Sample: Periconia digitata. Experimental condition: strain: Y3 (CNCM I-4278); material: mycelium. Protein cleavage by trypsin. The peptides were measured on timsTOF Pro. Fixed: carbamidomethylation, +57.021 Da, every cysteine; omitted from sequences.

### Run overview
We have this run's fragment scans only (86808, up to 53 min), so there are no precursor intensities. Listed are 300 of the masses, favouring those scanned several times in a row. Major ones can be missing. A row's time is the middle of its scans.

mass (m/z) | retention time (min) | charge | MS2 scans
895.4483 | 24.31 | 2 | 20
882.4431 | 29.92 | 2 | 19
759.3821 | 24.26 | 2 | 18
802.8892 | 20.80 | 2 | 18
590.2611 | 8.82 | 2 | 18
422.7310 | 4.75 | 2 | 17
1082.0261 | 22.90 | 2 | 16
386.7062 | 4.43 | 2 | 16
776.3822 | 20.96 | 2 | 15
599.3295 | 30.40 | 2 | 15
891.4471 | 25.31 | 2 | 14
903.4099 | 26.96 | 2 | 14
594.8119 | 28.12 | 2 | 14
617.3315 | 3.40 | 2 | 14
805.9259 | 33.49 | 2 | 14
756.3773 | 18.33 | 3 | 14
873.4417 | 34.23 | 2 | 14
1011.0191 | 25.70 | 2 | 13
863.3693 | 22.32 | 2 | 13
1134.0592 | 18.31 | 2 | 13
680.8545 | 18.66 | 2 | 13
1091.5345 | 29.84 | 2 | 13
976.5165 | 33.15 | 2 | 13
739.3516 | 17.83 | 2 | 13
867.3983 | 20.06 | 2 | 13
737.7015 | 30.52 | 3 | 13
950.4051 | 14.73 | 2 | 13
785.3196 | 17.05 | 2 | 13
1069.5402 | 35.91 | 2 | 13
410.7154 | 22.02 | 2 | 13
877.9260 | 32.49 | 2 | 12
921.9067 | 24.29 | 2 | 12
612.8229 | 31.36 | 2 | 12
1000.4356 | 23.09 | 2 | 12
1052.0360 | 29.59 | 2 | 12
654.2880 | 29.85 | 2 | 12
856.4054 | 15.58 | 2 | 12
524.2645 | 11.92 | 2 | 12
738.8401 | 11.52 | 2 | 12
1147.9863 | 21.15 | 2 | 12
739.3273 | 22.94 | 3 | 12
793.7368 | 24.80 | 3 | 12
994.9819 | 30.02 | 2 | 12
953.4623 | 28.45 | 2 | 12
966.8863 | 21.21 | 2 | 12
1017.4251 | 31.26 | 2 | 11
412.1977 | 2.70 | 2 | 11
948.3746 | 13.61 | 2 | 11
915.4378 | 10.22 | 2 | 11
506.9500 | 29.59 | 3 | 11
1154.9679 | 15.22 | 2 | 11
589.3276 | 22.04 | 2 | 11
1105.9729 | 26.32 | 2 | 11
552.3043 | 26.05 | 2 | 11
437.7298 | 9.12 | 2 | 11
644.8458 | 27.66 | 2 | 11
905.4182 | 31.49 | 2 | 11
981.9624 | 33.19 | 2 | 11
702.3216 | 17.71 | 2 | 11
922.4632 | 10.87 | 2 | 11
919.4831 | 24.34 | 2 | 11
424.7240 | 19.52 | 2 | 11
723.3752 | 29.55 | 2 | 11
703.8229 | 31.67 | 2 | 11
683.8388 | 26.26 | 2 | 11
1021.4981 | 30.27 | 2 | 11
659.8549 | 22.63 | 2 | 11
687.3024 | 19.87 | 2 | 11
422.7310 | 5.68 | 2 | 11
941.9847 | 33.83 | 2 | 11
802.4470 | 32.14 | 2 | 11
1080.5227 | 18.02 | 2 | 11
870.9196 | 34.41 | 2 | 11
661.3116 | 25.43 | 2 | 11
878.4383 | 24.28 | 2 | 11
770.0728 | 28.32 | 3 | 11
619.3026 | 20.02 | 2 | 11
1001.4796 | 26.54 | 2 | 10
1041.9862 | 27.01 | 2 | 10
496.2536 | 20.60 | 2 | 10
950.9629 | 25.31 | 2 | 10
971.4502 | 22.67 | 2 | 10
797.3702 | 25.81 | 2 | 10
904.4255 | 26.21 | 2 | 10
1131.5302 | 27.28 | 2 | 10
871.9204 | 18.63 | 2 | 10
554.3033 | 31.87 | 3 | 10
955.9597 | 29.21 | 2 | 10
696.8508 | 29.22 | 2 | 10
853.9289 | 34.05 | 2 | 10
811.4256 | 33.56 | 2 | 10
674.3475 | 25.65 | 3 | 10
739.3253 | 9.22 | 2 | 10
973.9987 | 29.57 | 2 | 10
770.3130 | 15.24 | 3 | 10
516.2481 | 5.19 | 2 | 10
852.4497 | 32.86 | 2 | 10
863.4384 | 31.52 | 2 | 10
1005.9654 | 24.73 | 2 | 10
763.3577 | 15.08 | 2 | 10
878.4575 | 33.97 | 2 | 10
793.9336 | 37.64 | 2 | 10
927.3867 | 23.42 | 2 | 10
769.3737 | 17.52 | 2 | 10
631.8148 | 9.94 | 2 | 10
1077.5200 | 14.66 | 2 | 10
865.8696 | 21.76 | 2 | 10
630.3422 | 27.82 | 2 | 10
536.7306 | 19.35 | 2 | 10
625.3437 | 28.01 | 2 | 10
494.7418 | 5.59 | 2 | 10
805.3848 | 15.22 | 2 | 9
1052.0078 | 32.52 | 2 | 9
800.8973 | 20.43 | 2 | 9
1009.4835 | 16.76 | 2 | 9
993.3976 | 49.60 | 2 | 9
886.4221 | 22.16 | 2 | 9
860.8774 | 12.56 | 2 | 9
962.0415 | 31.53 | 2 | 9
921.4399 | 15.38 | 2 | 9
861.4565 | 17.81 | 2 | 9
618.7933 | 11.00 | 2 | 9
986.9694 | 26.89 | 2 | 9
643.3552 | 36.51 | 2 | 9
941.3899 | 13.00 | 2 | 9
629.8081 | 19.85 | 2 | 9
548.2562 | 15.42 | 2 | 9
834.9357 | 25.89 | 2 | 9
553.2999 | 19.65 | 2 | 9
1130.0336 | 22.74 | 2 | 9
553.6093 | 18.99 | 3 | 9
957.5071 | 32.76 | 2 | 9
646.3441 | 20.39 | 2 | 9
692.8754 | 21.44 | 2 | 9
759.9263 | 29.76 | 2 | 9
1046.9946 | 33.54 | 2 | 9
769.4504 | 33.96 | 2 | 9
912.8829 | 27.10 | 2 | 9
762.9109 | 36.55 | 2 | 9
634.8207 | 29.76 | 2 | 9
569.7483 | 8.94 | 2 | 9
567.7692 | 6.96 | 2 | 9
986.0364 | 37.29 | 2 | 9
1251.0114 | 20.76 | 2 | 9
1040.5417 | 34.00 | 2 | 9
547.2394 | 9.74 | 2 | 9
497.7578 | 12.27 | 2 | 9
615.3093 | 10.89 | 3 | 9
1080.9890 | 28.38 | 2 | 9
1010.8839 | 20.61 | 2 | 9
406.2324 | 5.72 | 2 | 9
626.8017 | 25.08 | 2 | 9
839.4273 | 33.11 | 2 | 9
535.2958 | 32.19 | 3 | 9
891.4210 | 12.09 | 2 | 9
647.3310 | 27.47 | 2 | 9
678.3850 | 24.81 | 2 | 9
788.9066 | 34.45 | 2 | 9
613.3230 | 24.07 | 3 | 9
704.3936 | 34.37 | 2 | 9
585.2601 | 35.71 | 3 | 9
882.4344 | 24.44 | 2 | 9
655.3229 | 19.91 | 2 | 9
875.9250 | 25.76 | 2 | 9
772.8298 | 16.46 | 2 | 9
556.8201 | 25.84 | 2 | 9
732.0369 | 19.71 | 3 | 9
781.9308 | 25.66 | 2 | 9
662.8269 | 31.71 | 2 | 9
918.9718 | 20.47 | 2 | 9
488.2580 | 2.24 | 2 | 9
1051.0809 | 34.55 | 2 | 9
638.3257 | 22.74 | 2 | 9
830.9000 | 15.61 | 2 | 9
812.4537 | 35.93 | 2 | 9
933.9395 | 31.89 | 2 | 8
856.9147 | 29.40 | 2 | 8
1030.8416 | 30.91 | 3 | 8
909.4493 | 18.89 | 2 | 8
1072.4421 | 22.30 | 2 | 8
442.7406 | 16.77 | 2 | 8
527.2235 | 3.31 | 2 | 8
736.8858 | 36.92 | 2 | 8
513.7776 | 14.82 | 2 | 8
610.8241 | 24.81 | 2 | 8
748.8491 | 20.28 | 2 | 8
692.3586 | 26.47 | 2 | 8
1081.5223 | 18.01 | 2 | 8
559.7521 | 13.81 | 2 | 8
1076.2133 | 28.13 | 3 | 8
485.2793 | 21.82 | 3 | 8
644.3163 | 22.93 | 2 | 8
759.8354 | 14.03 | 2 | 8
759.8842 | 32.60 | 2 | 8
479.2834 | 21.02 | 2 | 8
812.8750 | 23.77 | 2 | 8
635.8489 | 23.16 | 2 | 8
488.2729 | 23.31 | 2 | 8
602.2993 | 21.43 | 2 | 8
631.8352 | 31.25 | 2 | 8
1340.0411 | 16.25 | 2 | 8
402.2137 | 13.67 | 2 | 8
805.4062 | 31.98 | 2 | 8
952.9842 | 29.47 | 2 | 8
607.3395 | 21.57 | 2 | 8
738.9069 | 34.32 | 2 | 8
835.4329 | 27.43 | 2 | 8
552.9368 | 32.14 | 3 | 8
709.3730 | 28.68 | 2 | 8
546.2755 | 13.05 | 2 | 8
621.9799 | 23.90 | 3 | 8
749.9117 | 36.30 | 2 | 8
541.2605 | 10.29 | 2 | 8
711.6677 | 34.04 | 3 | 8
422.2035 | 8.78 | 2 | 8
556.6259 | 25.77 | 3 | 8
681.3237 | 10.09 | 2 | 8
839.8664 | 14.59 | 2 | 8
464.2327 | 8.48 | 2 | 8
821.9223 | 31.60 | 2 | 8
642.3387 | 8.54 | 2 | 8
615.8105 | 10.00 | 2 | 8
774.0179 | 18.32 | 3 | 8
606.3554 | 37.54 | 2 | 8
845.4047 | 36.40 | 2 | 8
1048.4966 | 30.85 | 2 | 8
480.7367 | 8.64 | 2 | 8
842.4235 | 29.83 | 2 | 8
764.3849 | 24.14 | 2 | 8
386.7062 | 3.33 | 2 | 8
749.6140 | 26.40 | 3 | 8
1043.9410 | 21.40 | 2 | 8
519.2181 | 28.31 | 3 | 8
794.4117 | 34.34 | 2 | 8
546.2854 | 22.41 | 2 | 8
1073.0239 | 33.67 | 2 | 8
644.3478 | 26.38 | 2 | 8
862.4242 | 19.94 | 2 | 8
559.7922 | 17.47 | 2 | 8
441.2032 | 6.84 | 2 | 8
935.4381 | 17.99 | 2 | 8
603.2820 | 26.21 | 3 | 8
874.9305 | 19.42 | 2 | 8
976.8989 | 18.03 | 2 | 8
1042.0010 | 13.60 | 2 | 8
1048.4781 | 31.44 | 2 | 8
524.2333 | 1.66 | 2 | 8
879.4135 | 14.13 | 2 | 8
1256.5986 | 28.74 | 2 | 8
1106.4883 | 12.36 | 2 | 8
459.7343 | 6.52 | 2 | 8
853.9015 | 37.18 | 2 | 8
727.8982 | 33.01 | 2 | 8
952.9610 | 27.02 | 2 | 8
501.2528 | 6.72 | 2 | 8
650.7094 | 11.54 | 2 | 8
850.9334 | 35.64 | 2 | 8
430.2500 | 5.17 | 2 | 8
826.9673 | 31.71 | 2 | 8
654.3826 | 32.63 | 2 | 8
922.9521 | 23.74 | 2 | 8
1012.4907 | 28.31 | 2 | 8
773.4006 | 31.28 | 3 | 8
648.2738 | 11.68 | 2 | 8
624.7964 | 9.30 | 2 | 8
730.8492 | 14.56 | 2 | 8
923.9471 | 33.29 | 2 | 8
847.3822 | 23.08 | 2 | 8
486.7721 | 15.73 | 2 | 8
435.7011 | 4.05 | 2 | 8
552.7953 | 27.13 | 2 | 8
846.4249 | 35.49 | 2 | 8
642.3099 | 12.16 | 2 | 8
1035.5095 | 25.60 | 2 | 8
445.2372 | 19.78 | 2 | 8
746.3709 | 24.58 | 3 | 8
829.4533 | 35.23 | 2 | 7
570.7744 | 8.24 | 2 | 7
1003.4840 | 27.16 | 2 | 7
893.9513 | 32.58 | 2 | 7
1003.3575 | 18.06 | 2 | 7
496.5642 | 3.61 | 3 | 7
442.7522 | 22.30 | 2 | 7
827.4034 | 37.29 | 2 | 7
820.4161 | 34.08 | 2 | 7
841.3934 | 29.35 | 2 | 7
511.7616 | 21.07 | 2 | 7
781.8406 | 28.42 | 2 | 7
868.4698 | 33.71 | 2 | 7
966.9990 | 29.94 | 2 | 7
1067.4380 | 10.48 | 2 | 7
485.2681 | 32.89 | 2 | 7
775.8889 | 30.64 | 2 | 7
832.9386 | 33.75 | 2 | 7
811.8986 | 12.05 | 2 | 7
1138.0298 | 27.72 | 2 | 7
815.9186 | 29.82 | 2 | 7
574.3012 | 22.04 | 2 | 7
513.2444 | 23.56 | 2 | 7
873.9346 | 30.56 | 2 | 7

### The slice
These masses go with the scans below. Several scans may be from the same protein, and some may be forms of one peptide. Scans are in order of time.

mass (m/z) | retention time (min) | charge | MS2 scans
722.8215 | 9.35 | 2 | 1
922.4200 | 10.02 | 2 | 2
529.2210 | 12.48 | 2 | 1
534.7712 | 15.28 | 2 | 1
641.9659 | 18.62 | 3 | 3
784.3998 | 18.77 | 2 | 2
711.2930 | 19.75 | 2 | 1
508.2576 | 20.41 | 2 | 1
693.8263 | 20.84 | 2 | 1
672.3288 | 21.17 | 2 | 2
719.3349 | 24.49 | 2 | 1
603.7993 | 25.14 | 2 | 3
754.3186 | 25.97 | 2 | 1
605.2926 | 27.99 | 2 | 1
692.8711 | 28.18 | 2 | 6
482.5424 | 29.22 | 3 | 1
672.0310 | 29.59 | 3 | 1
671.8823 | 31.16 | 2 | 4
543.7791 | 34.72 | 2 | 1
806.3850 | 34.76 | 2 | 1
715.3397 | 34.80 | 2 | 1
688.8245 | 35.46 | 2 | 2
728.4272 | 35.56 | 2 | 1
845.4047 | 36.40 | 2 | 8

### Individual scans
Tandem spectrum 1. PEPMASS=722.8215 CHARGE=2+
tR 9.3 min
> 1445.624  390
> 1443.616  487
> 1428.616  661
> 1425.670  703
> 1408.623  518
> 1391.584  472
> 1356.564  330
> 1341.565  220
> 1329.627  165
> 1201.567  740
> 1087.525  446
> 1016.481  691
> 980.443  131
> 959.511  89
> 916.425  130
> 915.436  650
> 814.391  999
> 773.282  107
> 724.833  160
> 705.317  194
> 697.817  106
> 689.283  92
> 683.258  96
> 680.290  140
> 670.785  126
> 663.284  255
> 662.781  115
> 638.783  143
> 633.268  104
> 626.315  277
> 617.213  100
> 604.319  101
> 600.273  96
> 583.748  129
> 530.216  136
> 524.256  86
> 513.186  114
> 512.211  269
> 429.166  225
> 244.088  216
Peptide matches: {"DQNATTTSGTSYAK": 0.99}
Assigned peaks: b2 (244.088), b4 (429.166), b5-H2O (512.211), b5-NH3 (513.186), b5 (530.216), y6 (626.315), y8 (814.391), y9 (915.436), y10 (1016.481), y11 (1087.525), y12 (1201.567), y13 (1329.627)

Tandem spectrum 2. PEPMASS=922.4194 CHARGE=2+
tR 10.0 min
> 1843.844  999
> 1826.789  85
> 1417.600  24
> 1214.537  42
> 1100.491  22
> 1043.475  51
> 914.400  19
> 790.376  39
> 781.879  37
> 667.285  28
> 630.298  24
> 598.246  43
Peptide matches: {"VQTVSDGGGPEAQQGNGSR": 0.60}
Assigned peaks: b6 (630.298), y10 (1043.475), y11 (1100.491), y13 (1214.537), p (1843.844)

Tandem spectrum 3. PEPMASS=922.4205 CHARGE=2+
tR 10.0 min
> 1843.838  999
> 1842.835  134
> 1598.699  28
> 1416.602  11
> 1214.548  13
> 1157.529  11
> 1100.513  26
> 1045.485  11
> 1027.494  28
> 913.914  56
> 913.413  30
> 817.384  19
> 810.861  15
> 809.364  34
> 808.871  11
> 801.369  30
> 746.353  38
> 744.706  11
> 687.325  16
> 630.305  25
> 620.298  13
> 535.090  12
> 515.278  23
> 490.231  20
Peptide matches: {"VQTVSDGGGPEAQQGNGSR": 0.99}
Assigned peaks: y5 (490.231), b5 (515.278), b6 (630.305), b7 (687.325), y7 (746.353), b9 (801.369), y17++ (808.871), y8 (817.384), p-H2O++ (913.413), p-NH3++ (913.914), y11 (1100.513), y12 (1157.529), y13 (1214.548), y15 (1416.602), y17-H2O (1598.699), p (1843.838)

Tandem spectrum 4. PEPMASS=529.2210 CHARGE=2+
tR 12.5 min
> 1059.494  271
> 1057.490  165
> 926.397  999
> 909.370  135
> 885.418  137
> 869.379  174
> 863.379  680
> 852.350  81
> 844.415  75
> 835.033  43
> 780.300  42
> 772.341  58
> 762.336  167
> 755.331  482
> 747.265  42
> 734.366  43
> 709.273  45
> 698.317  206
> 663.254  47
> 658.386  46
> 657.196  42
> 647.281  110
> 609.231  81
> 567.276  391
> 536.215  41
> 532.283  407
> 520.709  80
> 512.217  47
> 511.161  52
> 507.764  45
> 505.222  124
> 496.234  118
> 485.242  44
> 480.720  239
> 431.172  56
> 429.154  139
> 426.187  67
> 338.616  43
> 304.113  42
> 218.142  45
Peptide matches: {"MGNGMADYAK": 0.99}
Assigned peaks: y8-H2O++ (426.187), y4 (496.234), p-NH3++ (520.709), y5 (567.276), y6 (698.317), y7 (755.331), y8-NH3 (852.350), y8 (869.379), y9-NH3 (909.370), y9 (926.397)

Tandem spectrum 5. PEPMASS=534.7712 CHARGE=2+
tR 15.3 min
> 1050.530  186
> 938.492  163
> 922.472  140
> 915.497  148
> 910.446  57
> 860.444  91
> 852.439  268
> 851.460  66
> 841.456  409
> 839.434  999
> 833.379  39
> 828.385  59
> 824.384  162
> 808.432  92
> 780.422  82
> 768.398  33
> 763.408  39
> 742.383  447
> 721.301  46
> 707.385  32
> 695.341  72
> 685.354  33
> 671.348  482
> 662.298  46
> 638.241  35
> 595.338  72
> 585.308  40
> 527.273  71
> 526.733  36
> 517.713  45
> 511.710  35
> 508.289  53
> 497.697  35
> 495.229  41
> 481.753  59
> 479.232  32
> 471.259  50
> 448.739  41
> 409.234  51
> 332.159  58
Peptide matches: {"AGTPAYYAVR": 0.70}
Assigned peaks: PAY internal (332.159), y4 (508.289), y5 (671.348), y6 (742.383), y7 (839.434), y8-H2O (922.472)

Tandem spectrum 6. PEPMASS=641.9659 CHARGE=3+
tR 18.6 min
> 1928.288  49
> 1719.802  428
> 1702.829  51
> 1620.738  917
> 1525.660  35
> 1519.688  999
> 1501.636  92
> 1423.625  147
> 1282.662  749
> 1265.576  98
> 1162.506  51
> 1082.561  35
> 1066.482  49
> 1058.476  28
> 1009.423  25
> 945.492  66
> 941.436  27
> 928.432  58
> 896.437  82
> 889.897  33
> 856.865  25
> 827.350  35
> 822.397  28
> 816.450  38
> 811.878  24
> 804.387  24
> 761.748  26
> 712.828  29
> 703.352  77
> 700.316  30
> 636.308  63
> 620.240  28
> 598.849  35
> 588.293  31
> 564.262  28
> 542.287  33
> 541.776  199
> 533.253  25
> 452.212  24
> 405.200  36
Peptide matches: {"GFVTPDEIHEVHGTEEK": 0.90}
Assigned peaks: y3 (405.200), y9++ (533.253), p-NH3+++ (636.308), y6 (700.316), y8 (928.432), b14 (1519.688), y14 (1620.738), y15 (1719.802)

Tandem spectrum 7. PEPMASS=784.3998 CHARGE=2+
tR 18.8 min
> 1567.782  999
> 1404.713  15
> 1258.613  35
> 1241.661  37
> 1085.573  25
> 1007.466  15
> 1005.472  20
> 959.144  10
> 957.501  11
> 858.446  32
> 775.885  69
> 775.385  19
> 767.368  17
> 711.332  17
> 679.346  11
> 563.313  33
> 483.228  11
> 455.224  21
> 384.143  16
Peptide matches: {"YYGVQVGHTPGVYK": 0.99}
Assigned peaks: a4 (455.224), b4 (483.228), y5 (563.313), b13++ (711.332), b7 (767.368), p-H2O++ (775.385), p-NH3++ (775.885), y8 (858.446), y9 (957.501), b9 (1005.472), y10 (1085.573), y12 (1241.661), b12 (1258.613), y13 (1404.713), p (1567.782)

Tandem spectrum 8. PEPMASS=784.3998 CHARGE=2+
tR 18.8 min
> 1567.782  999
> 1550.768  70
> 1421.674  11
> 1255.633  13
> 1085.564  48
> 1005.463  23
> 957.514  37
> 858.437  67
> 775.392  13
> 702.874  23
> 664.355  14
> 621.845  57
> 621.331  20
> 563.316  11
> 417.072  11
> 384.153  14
The same precursor as scan 7 and at about the same time. The peaks in common include scan 7's b9, y5, y8, y9 and y10.
Peptide matches: {"YYGVQVGHTPGVYK": 0.99}
Assigned peaks: b3 (384.153), y5 (563.316), y12++ (621.331), y6 (664.355), y13++ (702.874), p-H2O++ (775.392), y8 (858.437), y9 (957.514), b9 (1005.463), y10 (1085.564), b13 (1421.674), p (1567.782)

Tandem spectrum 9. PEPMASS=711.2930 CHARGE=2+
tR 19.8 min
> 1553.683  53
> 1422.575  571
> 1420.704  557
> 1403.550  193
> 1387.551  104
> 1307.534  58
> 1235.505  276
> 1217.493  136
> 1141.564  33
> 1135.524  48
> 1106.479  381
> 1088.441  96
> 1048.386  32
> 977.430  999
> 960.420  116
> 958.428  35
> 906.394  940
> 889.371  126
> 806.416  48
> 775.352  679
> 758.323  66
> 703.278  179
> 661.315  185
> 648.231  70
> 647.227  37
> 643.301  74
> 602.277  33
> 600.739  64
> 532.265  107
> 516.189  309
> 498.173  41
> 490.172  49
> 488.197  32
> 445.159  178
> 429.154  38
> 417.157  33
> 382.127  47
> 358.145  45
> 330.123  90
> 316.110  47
Peptide matches: {"DAEEAMNEDELR": 0.99}
Assigned peaks: b3 (316.110), a4 (417.157), b4 (445.159), a5 (488.197), b5-H2O (498.173), b5 (516.189), y4 (532.265), y5-H2O (643.301), b6 (647.227), y5 (661.315), y6-NH3 (758.323), y6 (775.352), y7-NH3 (889.371), y7 (906.394), y8-NH3 (960.420), y8 (977.430), y9-H2O (1088.441), y9 (1106.479), y10-H2O (1217.493), y10 (1235.505)

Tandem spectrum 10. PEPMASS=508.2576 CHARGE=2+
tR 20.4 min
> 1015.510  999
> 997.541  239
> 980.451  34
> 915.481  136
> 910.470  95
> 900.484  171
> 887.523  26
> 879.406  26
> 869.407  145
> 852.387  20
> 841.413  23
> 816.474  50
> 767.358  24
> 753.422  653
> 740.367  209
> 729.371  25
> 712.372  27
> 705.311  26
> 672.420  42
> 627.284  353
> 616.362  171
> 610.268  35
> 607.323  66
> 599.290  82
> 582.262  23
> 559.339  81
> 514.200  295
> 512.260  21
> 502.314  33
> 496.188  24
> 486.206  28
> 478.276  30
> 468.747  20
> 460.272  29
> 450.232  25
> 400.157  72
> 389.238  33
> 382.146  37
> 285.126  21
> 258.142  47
Peptide matches: {"DFHNILEK": 0.99}
Assigned peaks: y2-H2O (258.142), b3-H2O (382.146), y3 (389.238), b3 (400.157), HNIL internal (478.276), a4 (486.206), b4-H2O (496.188), y4 (502.314), FHNI internal (512.260), b4 (514.200), a5 (599.290), y5 (616.362), b5 (627.284), a6 (712.372), b6 (740.367), y6 (753.422), a7 (841.413), b7-NH3 (852.387), b7 (869.407), y7 (900.484), p (1015.510)

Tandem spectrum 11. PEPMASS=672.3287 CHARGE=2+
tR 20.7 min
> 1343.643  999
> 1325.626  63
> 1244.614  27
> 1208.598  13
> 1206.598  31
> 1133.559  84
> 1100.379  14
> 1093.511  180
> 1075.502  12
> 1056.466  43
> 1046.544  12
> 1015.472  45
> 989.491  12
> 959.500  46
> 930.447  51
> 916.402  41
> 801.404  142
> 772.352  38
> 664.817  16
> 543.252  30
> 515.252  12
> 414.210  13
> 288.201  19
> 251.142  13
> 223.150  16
Peptide matches: {"HLYEPSVDDIR": 0.99}
Assigned peaks: y2 (288.201), b3 (414.210), b4 (543.252), y7 (801.404), y8 (930.447), b9 (1056.466), y9-H2O (1075.502), y9 (1093.511), y10 (1206.598), p (1343.643)

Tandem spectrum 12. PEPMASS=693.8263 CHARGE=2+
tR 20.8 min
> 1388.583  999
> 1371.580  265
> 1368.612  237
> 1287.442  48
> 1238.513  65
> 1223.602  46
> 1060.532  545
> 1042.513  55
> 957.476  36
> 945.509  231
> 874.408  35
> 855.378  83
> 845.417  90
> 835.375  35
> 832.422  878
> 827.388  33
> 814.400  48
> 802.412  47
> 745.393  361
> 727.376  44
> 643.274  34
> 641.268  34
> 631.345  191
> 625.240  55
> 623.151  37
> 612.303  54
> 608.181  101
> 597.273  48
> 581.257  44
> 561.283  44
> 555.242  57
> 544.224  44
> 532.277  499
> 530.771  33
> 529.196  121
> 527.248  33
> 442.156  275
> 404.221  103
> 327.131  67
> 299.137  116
Peptide matches: {"YYDLSNVQGTAR": 0.99}
Assigned peaks: a2 (299.137), b2 (327.131), y4 (404.221), b3 (442.156), a4 (527.248), y10++ (530.771), y5 (532.277), b4 (555.242), y11++ (612.303), y6 (631.345), y7-H2O (727.376), y7 (745.393), y8-H2O (814.400), a7 (827.388), y8 (832.422), b7 (855.378), y9 (945.509), y10-H2O (1042.513), y10 (1060.532), y11 (1223.602)

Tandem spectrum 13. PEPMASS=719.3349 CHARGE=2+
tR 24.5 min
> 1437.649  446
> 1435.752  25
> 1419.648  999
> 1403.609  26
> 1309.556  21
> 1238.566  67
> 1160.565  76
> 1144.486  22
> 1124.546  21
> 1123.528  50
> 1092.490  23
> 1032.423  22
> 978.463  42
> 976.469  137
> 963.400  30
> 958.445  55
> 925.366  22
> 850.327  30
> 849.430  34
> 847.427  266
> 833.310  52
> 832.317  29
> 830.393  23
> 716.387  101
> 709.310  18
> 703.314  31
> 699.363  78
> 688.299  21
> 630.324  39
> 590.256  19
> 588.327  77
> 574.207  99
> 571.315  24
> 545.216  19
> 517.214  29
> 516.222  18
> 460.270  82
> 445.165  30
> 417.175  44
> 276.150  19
Peptide matches: {"QADFEMQQALEK": 0.99}
Assigned peaks: y2 (276.150), b4-NH3 (445.165), y4 (460.270), y5-NH3 (571.315), b5-NH3 (574.207), y5 (588.327), y6-NH3 (699.363), y6 (716.387), y7-NH3 (830.393), b7-H2O (832.317), b7-NH3 (833.310), y7 (847.427), b7 (850.327), y8-H2O (958.445), y8 (976.469), b9-NH3 (1032.423), y9 (1123.528), b10-H2O (1144.486), y10 (1238.566), p (1437.649)

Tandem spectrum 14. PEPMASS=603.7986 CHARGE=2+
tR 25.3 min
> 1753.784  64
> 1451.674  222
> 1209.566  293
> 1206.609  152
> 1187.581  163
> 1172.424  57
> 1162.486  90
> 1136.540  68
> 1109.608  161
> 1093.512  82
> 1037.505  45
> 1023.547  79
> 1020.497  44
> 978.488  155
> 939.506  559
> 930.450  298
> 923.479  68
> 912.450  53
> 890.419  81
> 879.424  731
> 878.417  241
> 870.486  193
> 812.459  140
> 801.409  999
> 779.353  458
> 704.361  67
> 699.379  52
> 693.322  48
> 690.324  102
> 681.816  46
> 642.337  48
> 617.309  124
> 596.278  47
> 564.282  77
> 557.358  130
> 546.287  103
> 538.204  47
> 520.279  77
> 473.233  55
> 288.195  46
Relative to scan 11, this peptide measures about 137.06 Da lighter. The peaks in common include scan 11's y7, y8 and y9.
Peptide matches: {"LYEPSVDDIR": 0.90}
Assigned peaks: y6 (704.361), y7 (801.409), y8-H2O (912.450), y8 (930.450), y9 (1093.512)

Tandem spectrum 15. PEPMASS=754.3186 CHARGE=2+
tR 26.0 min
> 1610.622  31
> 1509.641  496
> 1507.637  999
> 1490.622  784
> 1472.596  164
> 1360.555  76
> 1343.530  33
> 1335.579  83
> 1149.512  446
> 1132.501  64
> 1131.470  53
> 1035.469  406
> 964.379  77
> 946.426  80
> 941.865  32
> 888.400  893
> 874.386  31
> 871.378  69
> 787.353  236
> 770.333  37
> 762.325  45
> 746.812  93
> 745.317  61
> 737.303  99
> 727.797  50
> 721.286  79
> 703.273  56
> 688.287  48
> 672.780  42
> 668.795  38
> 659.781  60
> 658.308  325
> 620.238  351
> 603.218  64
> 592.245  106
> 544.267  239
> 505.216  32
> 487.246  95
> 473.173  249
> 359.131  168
Peptide matches: {"DGWNFTENGPNEK": 0.99}
Assigned peaks: b3 (359.131), b4 (473.173), y4 (487.246), GWNF internal (505.216), y5 (544.267), a5 (592.245), b5-NH3 (603.218), b5 (620.238), y6 (658.308), y11-NH3++ (659.781), y12-NH3++ (688.287), b6-H2O (703.273), b6 (721.286), p-H2O++ (745.317), y7-NH3 (770.333), y7 (787.353), y8-NH3 (871.378), y8 (888.400), b8 (964.379), y9 (1035.469), y10 (1149.512), y11 (1335.579), b12-H2O (1343.530), p (1507.637)

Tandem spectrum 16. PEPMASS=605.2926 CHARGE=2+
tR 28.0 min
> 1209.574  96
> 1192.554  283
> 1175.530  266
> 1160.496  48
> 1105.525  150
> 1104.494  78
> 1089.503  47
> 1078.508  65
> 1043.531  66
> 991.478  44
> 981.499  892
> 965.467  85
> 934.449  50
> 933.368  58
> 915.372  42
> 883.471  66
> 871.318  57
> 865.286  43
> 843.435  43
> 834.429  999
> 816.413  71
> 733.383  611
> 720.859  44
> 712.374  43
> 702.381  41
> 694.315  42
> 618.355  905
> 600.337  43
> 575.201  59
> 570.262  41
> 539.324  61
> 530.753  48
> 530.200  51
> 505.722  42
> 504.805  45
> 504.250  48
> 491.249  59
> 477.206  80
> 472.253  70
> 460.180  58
Peptide matches: {"NNFTDPNFLK": 0.90}
Assigned peaks: b4-NH3 (460.180), PNFL internal (472.253), b4 (477.206), y8++ (491.249), b5-NH3 (575.201), y5 (618.355), y6 (733.383), y7-H2O (816.413), y7 (834.429), b8-NH3 (933.368), y8 (981.499), y9-NH3 (1078.508), p (1209.574)

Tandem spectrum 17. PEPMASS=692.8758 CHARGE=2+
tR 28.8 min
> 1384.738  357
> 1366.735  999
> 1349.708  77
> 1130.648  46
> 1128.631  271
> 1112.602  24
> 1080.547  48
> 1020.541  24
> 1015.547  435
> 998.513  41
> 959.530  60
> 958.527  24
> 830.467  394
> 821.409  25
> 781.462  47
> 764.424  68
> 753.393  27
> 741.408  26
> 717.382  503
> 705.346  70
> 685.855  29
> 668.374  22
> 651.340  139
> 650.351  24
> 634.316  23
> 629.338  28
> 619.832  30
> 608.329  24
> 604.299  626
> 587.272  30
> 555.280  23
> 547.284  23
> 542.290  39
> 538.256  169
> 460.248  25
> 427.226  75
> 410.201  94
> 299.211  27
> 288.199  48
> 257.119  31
Peptide matches: {"QQIGQLLGSGDLR": 0.99}
Assigned peaks: b2 (257.119), y2 (288.199), b4-NH3 (410.201), b4 (427.226), y4 (460.248), b5-NH3 (538.256), y5 (547.284), b5 (555.280), y6-NH3 (587.272), y6 (604.299), y12-H2O++ (619.832), b6-H2O (650.351), b6-NH3 (651.340), b6 (668.374), y7 (717.382), b7-NH3 (764.424), b7 (781.462), y8 (830.467), y9 (958.527), y10-NH3 (998.513), y10 (1015.547), y11 (1128.631), p (1384.738)

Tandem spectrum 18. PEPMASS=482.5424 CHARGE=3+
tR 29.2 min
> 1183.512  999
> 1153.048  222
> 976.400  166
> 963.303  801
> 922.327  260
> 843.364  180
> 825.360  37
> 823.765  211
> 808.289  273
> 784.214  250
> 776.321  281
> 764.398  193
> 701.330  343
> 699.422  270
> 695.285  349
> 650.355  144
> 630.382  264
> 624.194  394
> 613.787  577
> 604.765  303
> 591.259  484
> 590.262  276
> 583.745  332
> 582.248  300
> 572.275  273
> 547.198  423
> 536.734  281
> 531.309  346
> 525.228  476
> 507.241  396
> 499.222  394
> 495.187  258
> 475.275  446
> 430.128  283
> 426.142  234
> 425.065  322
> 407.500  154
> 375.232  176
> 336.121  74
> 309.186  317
Peptide matches: no reliable match

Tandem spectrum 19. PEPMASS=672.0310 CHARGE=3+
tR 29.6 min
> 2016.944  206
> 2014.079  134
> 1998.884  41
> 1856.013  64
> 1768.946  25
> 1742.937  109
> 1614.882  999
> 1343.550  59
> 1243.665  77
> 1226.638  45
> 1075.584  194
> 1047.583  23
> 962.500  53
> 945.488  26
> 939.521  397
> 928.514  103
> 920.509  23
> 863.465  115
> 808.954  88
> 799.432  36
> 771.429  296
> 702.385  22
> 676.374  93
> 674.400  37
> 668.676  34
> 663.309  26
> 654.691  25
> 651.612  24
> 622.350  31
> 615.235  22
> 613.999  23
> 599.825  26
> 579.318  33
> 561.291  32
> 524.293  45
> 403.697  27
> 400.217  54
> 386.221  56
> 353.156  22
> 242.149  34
Peptide matches: {"SALQPITHNLPAPIVETGR": 0.90}
Assigned peaks: LQ internal (242.149), THN internal (353.156), y7++ (386.221), b4 (400.217), y5 (561.291), b12++ (622.350), PITHNL internal (676.374), y7 (771.429), y15-NH3++ (799.432), y16-NH3++ (863.465), b18++ (920.509), y17++ (928.514), y9 (939.521), b9-NH3 (945.488), b9 (962.500), a10 (1047.583), b10 (1075.584), b12-NH3 (1226.638), b12 (1243.665), y15 (1614.882), y16 (1742.937), y17 (1856.013)

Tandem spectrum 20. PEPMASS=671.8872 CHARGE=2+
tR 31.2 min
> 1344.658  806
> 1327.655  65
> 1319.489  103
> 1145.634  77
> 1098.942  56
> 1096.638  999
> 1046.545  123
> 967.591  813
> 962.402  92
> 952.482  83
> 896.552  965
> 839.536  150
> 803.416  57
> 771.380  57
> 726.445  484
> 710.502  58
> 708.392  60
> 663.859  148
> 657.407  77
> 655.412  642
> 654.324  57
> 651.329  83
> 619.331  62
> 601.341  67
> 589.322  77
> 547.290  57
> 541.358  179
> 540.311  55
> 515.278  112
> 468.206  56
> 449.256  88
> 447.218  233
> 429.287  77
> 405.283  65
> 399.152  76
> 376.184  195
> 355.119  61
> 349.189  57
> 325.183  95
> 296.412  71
Peptide matches: {"FVEAGLANPALLK": 0.99}
Assigned peaks: b3 (376.184), b4 (447.218), y11-NH3++ (540.311), y6 (655.412), y7 (726.445), y8 (839.536), y9 (896.552), b10-H2O (952.482), y10 (967.591), y11 (1096.638)

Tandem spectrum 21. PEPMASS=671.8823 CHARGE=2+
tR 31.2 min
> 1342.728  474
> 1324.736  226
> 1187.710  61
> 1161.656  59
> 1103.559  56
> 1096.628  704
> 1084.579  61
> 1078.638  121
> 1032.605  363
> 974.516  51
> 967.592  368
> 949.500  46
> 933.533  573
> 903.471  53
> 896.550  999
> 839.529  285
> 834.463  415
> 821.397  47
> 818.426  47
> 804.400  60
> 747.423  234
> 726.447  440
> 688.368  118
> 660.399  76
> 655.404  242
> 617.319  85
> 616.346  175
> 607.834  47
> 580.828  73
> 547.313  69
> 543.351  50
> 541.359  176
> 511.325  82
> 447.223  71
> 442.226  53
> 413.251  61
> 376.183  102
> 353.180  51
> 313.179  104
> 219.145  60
Same precursor as scan 20 and at about the same time. Shared peaks include that scan's b3, b4, y6, y7, y8, y9, y10 and y11.
Peptide matches: {"FVEAGLANPALLK": 0.99}
Assigned peaks: a2 (219.145), b3 (376.183), b4 (447.223), y5 (541.359), b6 (617.319), y6 (655.404), b7 (688.368), y7 (726.447), y8 (839.529), y9 (896.550), y10 (967.592), y11-H2O (1078.638), y11 (1096.628)

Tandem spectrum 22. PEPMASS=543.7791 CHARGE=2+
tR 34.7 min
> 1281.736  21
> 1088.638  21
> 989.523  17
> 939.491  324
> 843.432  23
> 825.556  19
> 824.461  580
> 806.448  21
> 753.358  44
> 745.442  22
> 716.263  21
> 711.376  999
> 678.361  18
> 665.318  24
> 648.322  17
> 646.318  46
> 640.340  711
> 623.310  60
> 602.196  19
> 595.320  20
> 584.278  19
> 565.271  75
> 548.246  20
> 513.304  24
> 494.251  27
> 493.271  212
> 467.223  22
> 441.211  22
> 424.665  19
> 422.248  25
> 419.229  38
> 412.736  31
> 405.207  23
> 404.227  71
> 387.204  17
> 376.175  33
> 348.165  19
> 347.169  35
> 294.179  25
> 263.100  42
Peptide matches: {"FDIAFAQFK": 0.99}
Assigned peaks: b2 (263.100), y2 (294.179), FAQ internal (347.169), y7-NH3++ (404.227), y3-NH3 (405.207), y7++ (412.736), y4 (493.271), y5-NH3 (623.310), y5 (640.340), b6 (665.318), y6 (711.376), y7 (824.461), y8 (939.491)

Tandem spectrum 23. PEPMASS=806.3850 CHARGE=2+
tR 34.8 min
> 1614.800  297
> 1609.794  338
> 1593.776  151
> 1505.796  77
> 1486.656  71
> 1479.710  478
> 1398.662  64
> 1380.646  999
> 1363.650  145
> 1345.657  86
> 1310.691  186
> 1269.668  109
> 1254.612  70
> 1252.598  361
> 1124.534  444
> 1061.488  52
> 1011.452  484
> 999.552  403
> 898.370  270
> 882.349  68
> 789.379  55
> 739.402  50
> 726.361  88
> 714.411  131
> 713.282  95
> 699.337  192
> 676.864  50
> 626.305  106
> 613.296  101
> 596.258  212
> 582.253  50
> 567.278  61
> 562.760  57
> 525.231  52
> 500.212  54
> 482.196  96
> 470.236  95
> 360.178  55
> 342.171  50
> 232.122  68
Peptide matches: {"DLHESMGQLLQQVN": 0.99}
Assigned peaks: y4-H2O (470.236), b5 (582.253), b6 (713.282), y6 (714.411), b8 (898.370), b9 (1011.452), b10 (1124.534), b11 (1252.598), b12-NH3 (1363.650), b12 (1380.646), b13 (1479.710)

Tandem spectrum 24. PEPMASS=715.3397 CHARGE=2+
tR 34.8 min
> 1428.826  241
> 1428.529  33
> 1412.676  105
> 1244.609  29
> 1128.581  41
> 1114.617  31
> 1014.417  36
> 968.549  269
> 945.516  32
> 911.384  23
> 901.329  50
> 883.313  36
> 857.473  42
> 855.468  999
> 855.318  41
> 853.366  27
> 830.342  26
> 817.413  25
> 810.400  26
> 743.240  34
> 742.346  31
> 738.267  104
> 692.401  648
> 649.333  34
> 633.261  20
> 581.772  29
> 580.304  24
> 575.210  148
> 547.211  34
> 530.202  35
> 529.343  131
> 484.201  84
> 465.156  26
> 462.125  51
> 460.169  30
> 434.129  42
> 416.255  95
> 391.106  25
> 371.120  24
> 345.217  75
Peptide matches: {"ADDCLYYLAGLR": 0.99}
Assigned peaks: y3 (345.217), y4 (416.255), a4 (434.129), b4 (462.125), y5 (529.343), a5 (547.211), b5 (575.210), y6 (692.401), b6 (738.267), y7 (855.468), b7-H2O (883.313), b7 (901.329), y8 (968.549), b8 (1014.417), y9 (1128.581)

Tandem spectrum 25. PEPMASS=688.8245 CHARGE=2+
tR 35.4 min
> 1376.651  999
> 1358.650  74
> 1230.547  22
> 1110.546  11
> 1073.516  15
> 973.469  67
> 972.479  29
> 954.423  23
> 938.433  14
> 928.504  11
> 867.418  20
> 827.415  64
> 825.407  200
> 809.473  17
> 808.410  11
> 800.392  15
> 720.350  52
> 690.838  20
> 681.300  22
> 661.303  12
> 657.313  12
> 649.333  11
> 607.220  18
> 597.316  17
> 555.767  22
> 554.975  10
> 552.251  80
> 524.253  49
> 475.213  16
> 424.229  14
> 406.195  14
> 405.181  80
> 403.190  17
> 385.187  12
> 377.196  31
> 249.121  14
Peptide matches: {"(-17.03)-QGVHFPAFSFEK": 0.90}
Assigned peaks: b4 (405.181), y3-NH3 (406.195), a5 (524.253), b5 (552.251), y5 (657.313), b7 (720.350), y7 (825.407), b8 (867.418), b9 (954.423), y8 (972.479), b11 (1230.547), p (1376.651)

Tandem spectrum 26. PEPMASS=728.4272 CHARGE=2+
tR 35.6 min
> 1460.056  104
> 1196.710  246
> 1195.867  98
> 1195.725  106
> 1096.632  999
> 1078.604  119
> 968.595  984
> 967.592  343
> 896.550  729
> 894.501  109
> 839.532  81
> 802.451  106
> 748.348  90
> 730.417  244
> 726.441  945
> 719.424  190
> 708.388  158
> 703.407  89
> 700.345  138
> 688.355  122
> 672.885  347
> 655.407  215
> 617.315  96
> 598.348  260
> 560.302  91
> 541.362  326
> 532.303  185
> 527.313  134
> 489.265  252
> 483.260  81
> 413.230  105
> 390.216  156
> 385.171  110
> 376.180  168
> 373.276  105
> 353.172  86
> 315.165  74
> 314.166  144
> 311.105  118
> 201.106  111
Against scan 20, this peptide measures about 113.08 Da heavier. The peaks in common include that scan's y6, y7, y8, y9, y10 and y11. Moved by the same mass: scan 20's b3 to 489.265 (b4 here), b4 to 560.302 (b5 here).
Peptide matches: {"LFVEAGLANPALLK": 0.99}
Assigned peaks: y3 (373.276), FVE internal (376.180), b4 (489.265), y5 (541.362), b5 (560.302), y12++ (598.348), b6 (617.315), y6 (655.407), p-H2O++ (719.424), y7 (726.441), b7 (730.417), y8 (839.532), y9 (896.550), y10 (967.592), y11-H2O (1078.604), y11 (1096.632)

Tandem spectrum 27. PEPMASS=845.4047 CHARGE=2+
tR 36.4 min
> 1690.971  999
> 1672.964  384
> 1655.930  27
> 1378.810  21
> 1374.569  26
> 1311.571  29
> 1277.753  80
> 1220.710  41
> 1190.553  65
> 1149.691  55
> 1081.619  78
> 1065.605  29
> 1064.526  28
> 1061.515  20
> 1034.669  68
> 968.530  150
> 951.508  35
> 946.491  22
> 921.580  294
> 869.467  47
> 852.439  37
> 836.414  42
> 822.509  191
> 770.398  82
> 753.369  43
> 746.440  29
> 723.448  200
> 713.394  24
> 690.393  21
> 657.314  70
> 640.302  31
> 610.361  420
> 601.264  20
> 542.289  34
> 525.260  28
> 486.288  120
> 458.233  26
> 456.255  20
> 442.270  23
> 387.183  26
Peptide matches: {"GLDTIEDDMTIPLEK": 0.90}
Assigned peaks: b4 (387.183), y4 (486.288), p-H2O++ (836.414), y8 (946.491), y9 (1061.515), y10 (1190.553)
Looks chimeric with: QALTGADIVVIPAGIPR [z=2] - b6 (542.289), y6 (610.361), b7 (657.314), y7 (723.448), b8 (770.398), y8 (822.509), b9 (869.467), y9 (921.580), b10 (968.530), y10 (1034.669), b11 (1081.619), y11 (1149.691), y13 (1277.753)

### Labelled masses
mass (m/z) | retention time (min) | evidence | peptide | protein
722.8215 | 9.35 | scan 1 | DQNATTTSGTSYAK | Mannose-P-dolichol utilization defect 1 protein homolog (A0A9W4XLE8)
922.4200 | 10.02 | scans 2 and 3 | VQTVSDGGGPEAQQGNGSR | Cytochrome c oxidase assembly protein (A0A9W4UR48)
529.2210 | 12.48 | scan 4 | MGNGMADYAK | Squalene synthase (A0A9W4UHH5)
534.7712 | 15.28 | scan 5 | AGTPAYYAVR (uncertain) | ribonuclease H (A0A9W4U8H7), if the peptide is right
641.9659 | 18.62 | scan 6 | GFVTPDEIHEVHGTEEK | Mannan polymerase II complex ANP1 subunit (A0A9W4U670)
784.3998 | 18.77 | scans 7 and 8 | YYGVQVGHTPGVYK | ribonuclease H (A0A9W4U8H7)
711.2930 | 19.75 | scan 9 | DAEEAMNEDELR | ribonuclease H (A0A9W4U8H7)
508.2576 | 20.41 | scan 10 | DFHNILEK | Squalene synthase (A0A9W4UHH5)
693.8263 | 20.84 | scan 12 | YYDLSNVQGTAR | Mannan polymerase II complex ANP1 subunit (A0A9W4U670)
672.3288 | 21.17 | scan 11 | HLYEPSVDDIR | Mannan polymerase II complex ANP1 subunit (A0A9W4U670)
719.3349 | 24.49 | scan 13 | QADFEMQQALEK | Cytochrome c oxidase assembly protein (A0A9W4UR48)
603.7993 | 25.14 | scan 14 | LYEPSVDDIR | Mannan polymerase II complex ANP1 subunit (A0A9W4U670)
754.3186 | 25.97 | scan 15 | DGWNFTENGPNEK | Squalene synthase (A0A9W4UHH5)
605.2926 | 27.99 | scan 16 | NNFTDPNFLK | Squalene synthase (A0A9W4UHH5)
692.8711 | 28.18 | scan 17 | QQIGQLLGSGDLR | Squalene synthase (A0A9W4UHH5)
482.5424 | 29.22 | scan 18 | unknown | -
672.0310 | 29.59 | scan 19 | SALQPITHNLPAPIVETGR | Mannose-P-dolichol utilization defect 1 protein homolog (A0A9W4XLE8)
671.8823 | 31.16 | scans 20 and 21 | FVEAGLANPALLK | Squalene synthase (A0A9W4UHH5)
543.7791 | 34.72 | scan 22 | FDIAFAQFK | Squalene synthase (A0A9W4UHH5)
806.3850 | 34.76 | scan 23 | DLHESMGQLLQQVN | Squalene synthase (A0A9W4UHH5)
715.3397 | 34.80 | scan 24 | ADDCLYYLAGLR | Squalene synthase (A0A9W4UHH5)
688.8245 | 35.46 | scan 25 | (-17.03)-QGVHFPAFSFEK | Mannan polymerase II complex ANP1 subunit (A0A9W4U670)
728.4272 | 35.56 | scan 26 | LFVEAGLANPALLK | Squalene synthase (A0A9W4UHH5)
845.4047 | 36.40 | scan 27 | GLDTIEDDMTIPLEK | Squalene synthase (A0A9W4UHH5)

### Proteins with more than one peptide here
- Scans 1 and 19: 2 peptides of Mannose-P-dolichol utilization defect 1 protein homolog (PDIGIT_LOCUS9001, A0A9W4XLE8). These scans cover residues 6-24 and 275-288 of its 300 residues.
- Scans 3 and 13: 2 peptides of Cytochrome c oxidase assembly protein (PDIGIT_LOCUS12620, A0A9W4UR48). These scans cover residues 52-63 and 68-86 of its 88 residues. Scan 2 may belong here too.
- Scans 4, 10, 15, 16, 17, 20, 21, 22, 23, 24, 26 and 27: 11 peptides of Squalene synthase (PDIGIT_LOCUS9135, A0A9W4UHH5). These scans cover residues 80-94, 101-121, 154-163, 196-209, 212-225, 280-291, 360-369 and 447-468 of its 483 residues.
- Scans 6, 11, 12, 14 and 25: 5 peptides of Mannan polymerase II complex ANP1 subunit (PDIGIT_LOCUS1932, A0A9W4U670). These scans cover residues 99-110, 350-361, 389-399 and 506-522 of its 537 residues.
- Scans 7, 8 and 9: 2 peptides of ribonuclease H (PDIGIT_LOCUS4002, A0A9W4U8H7). These scans cover residues 170-183 and 479-490 of its 494 residues. Scan 5 may belong here too.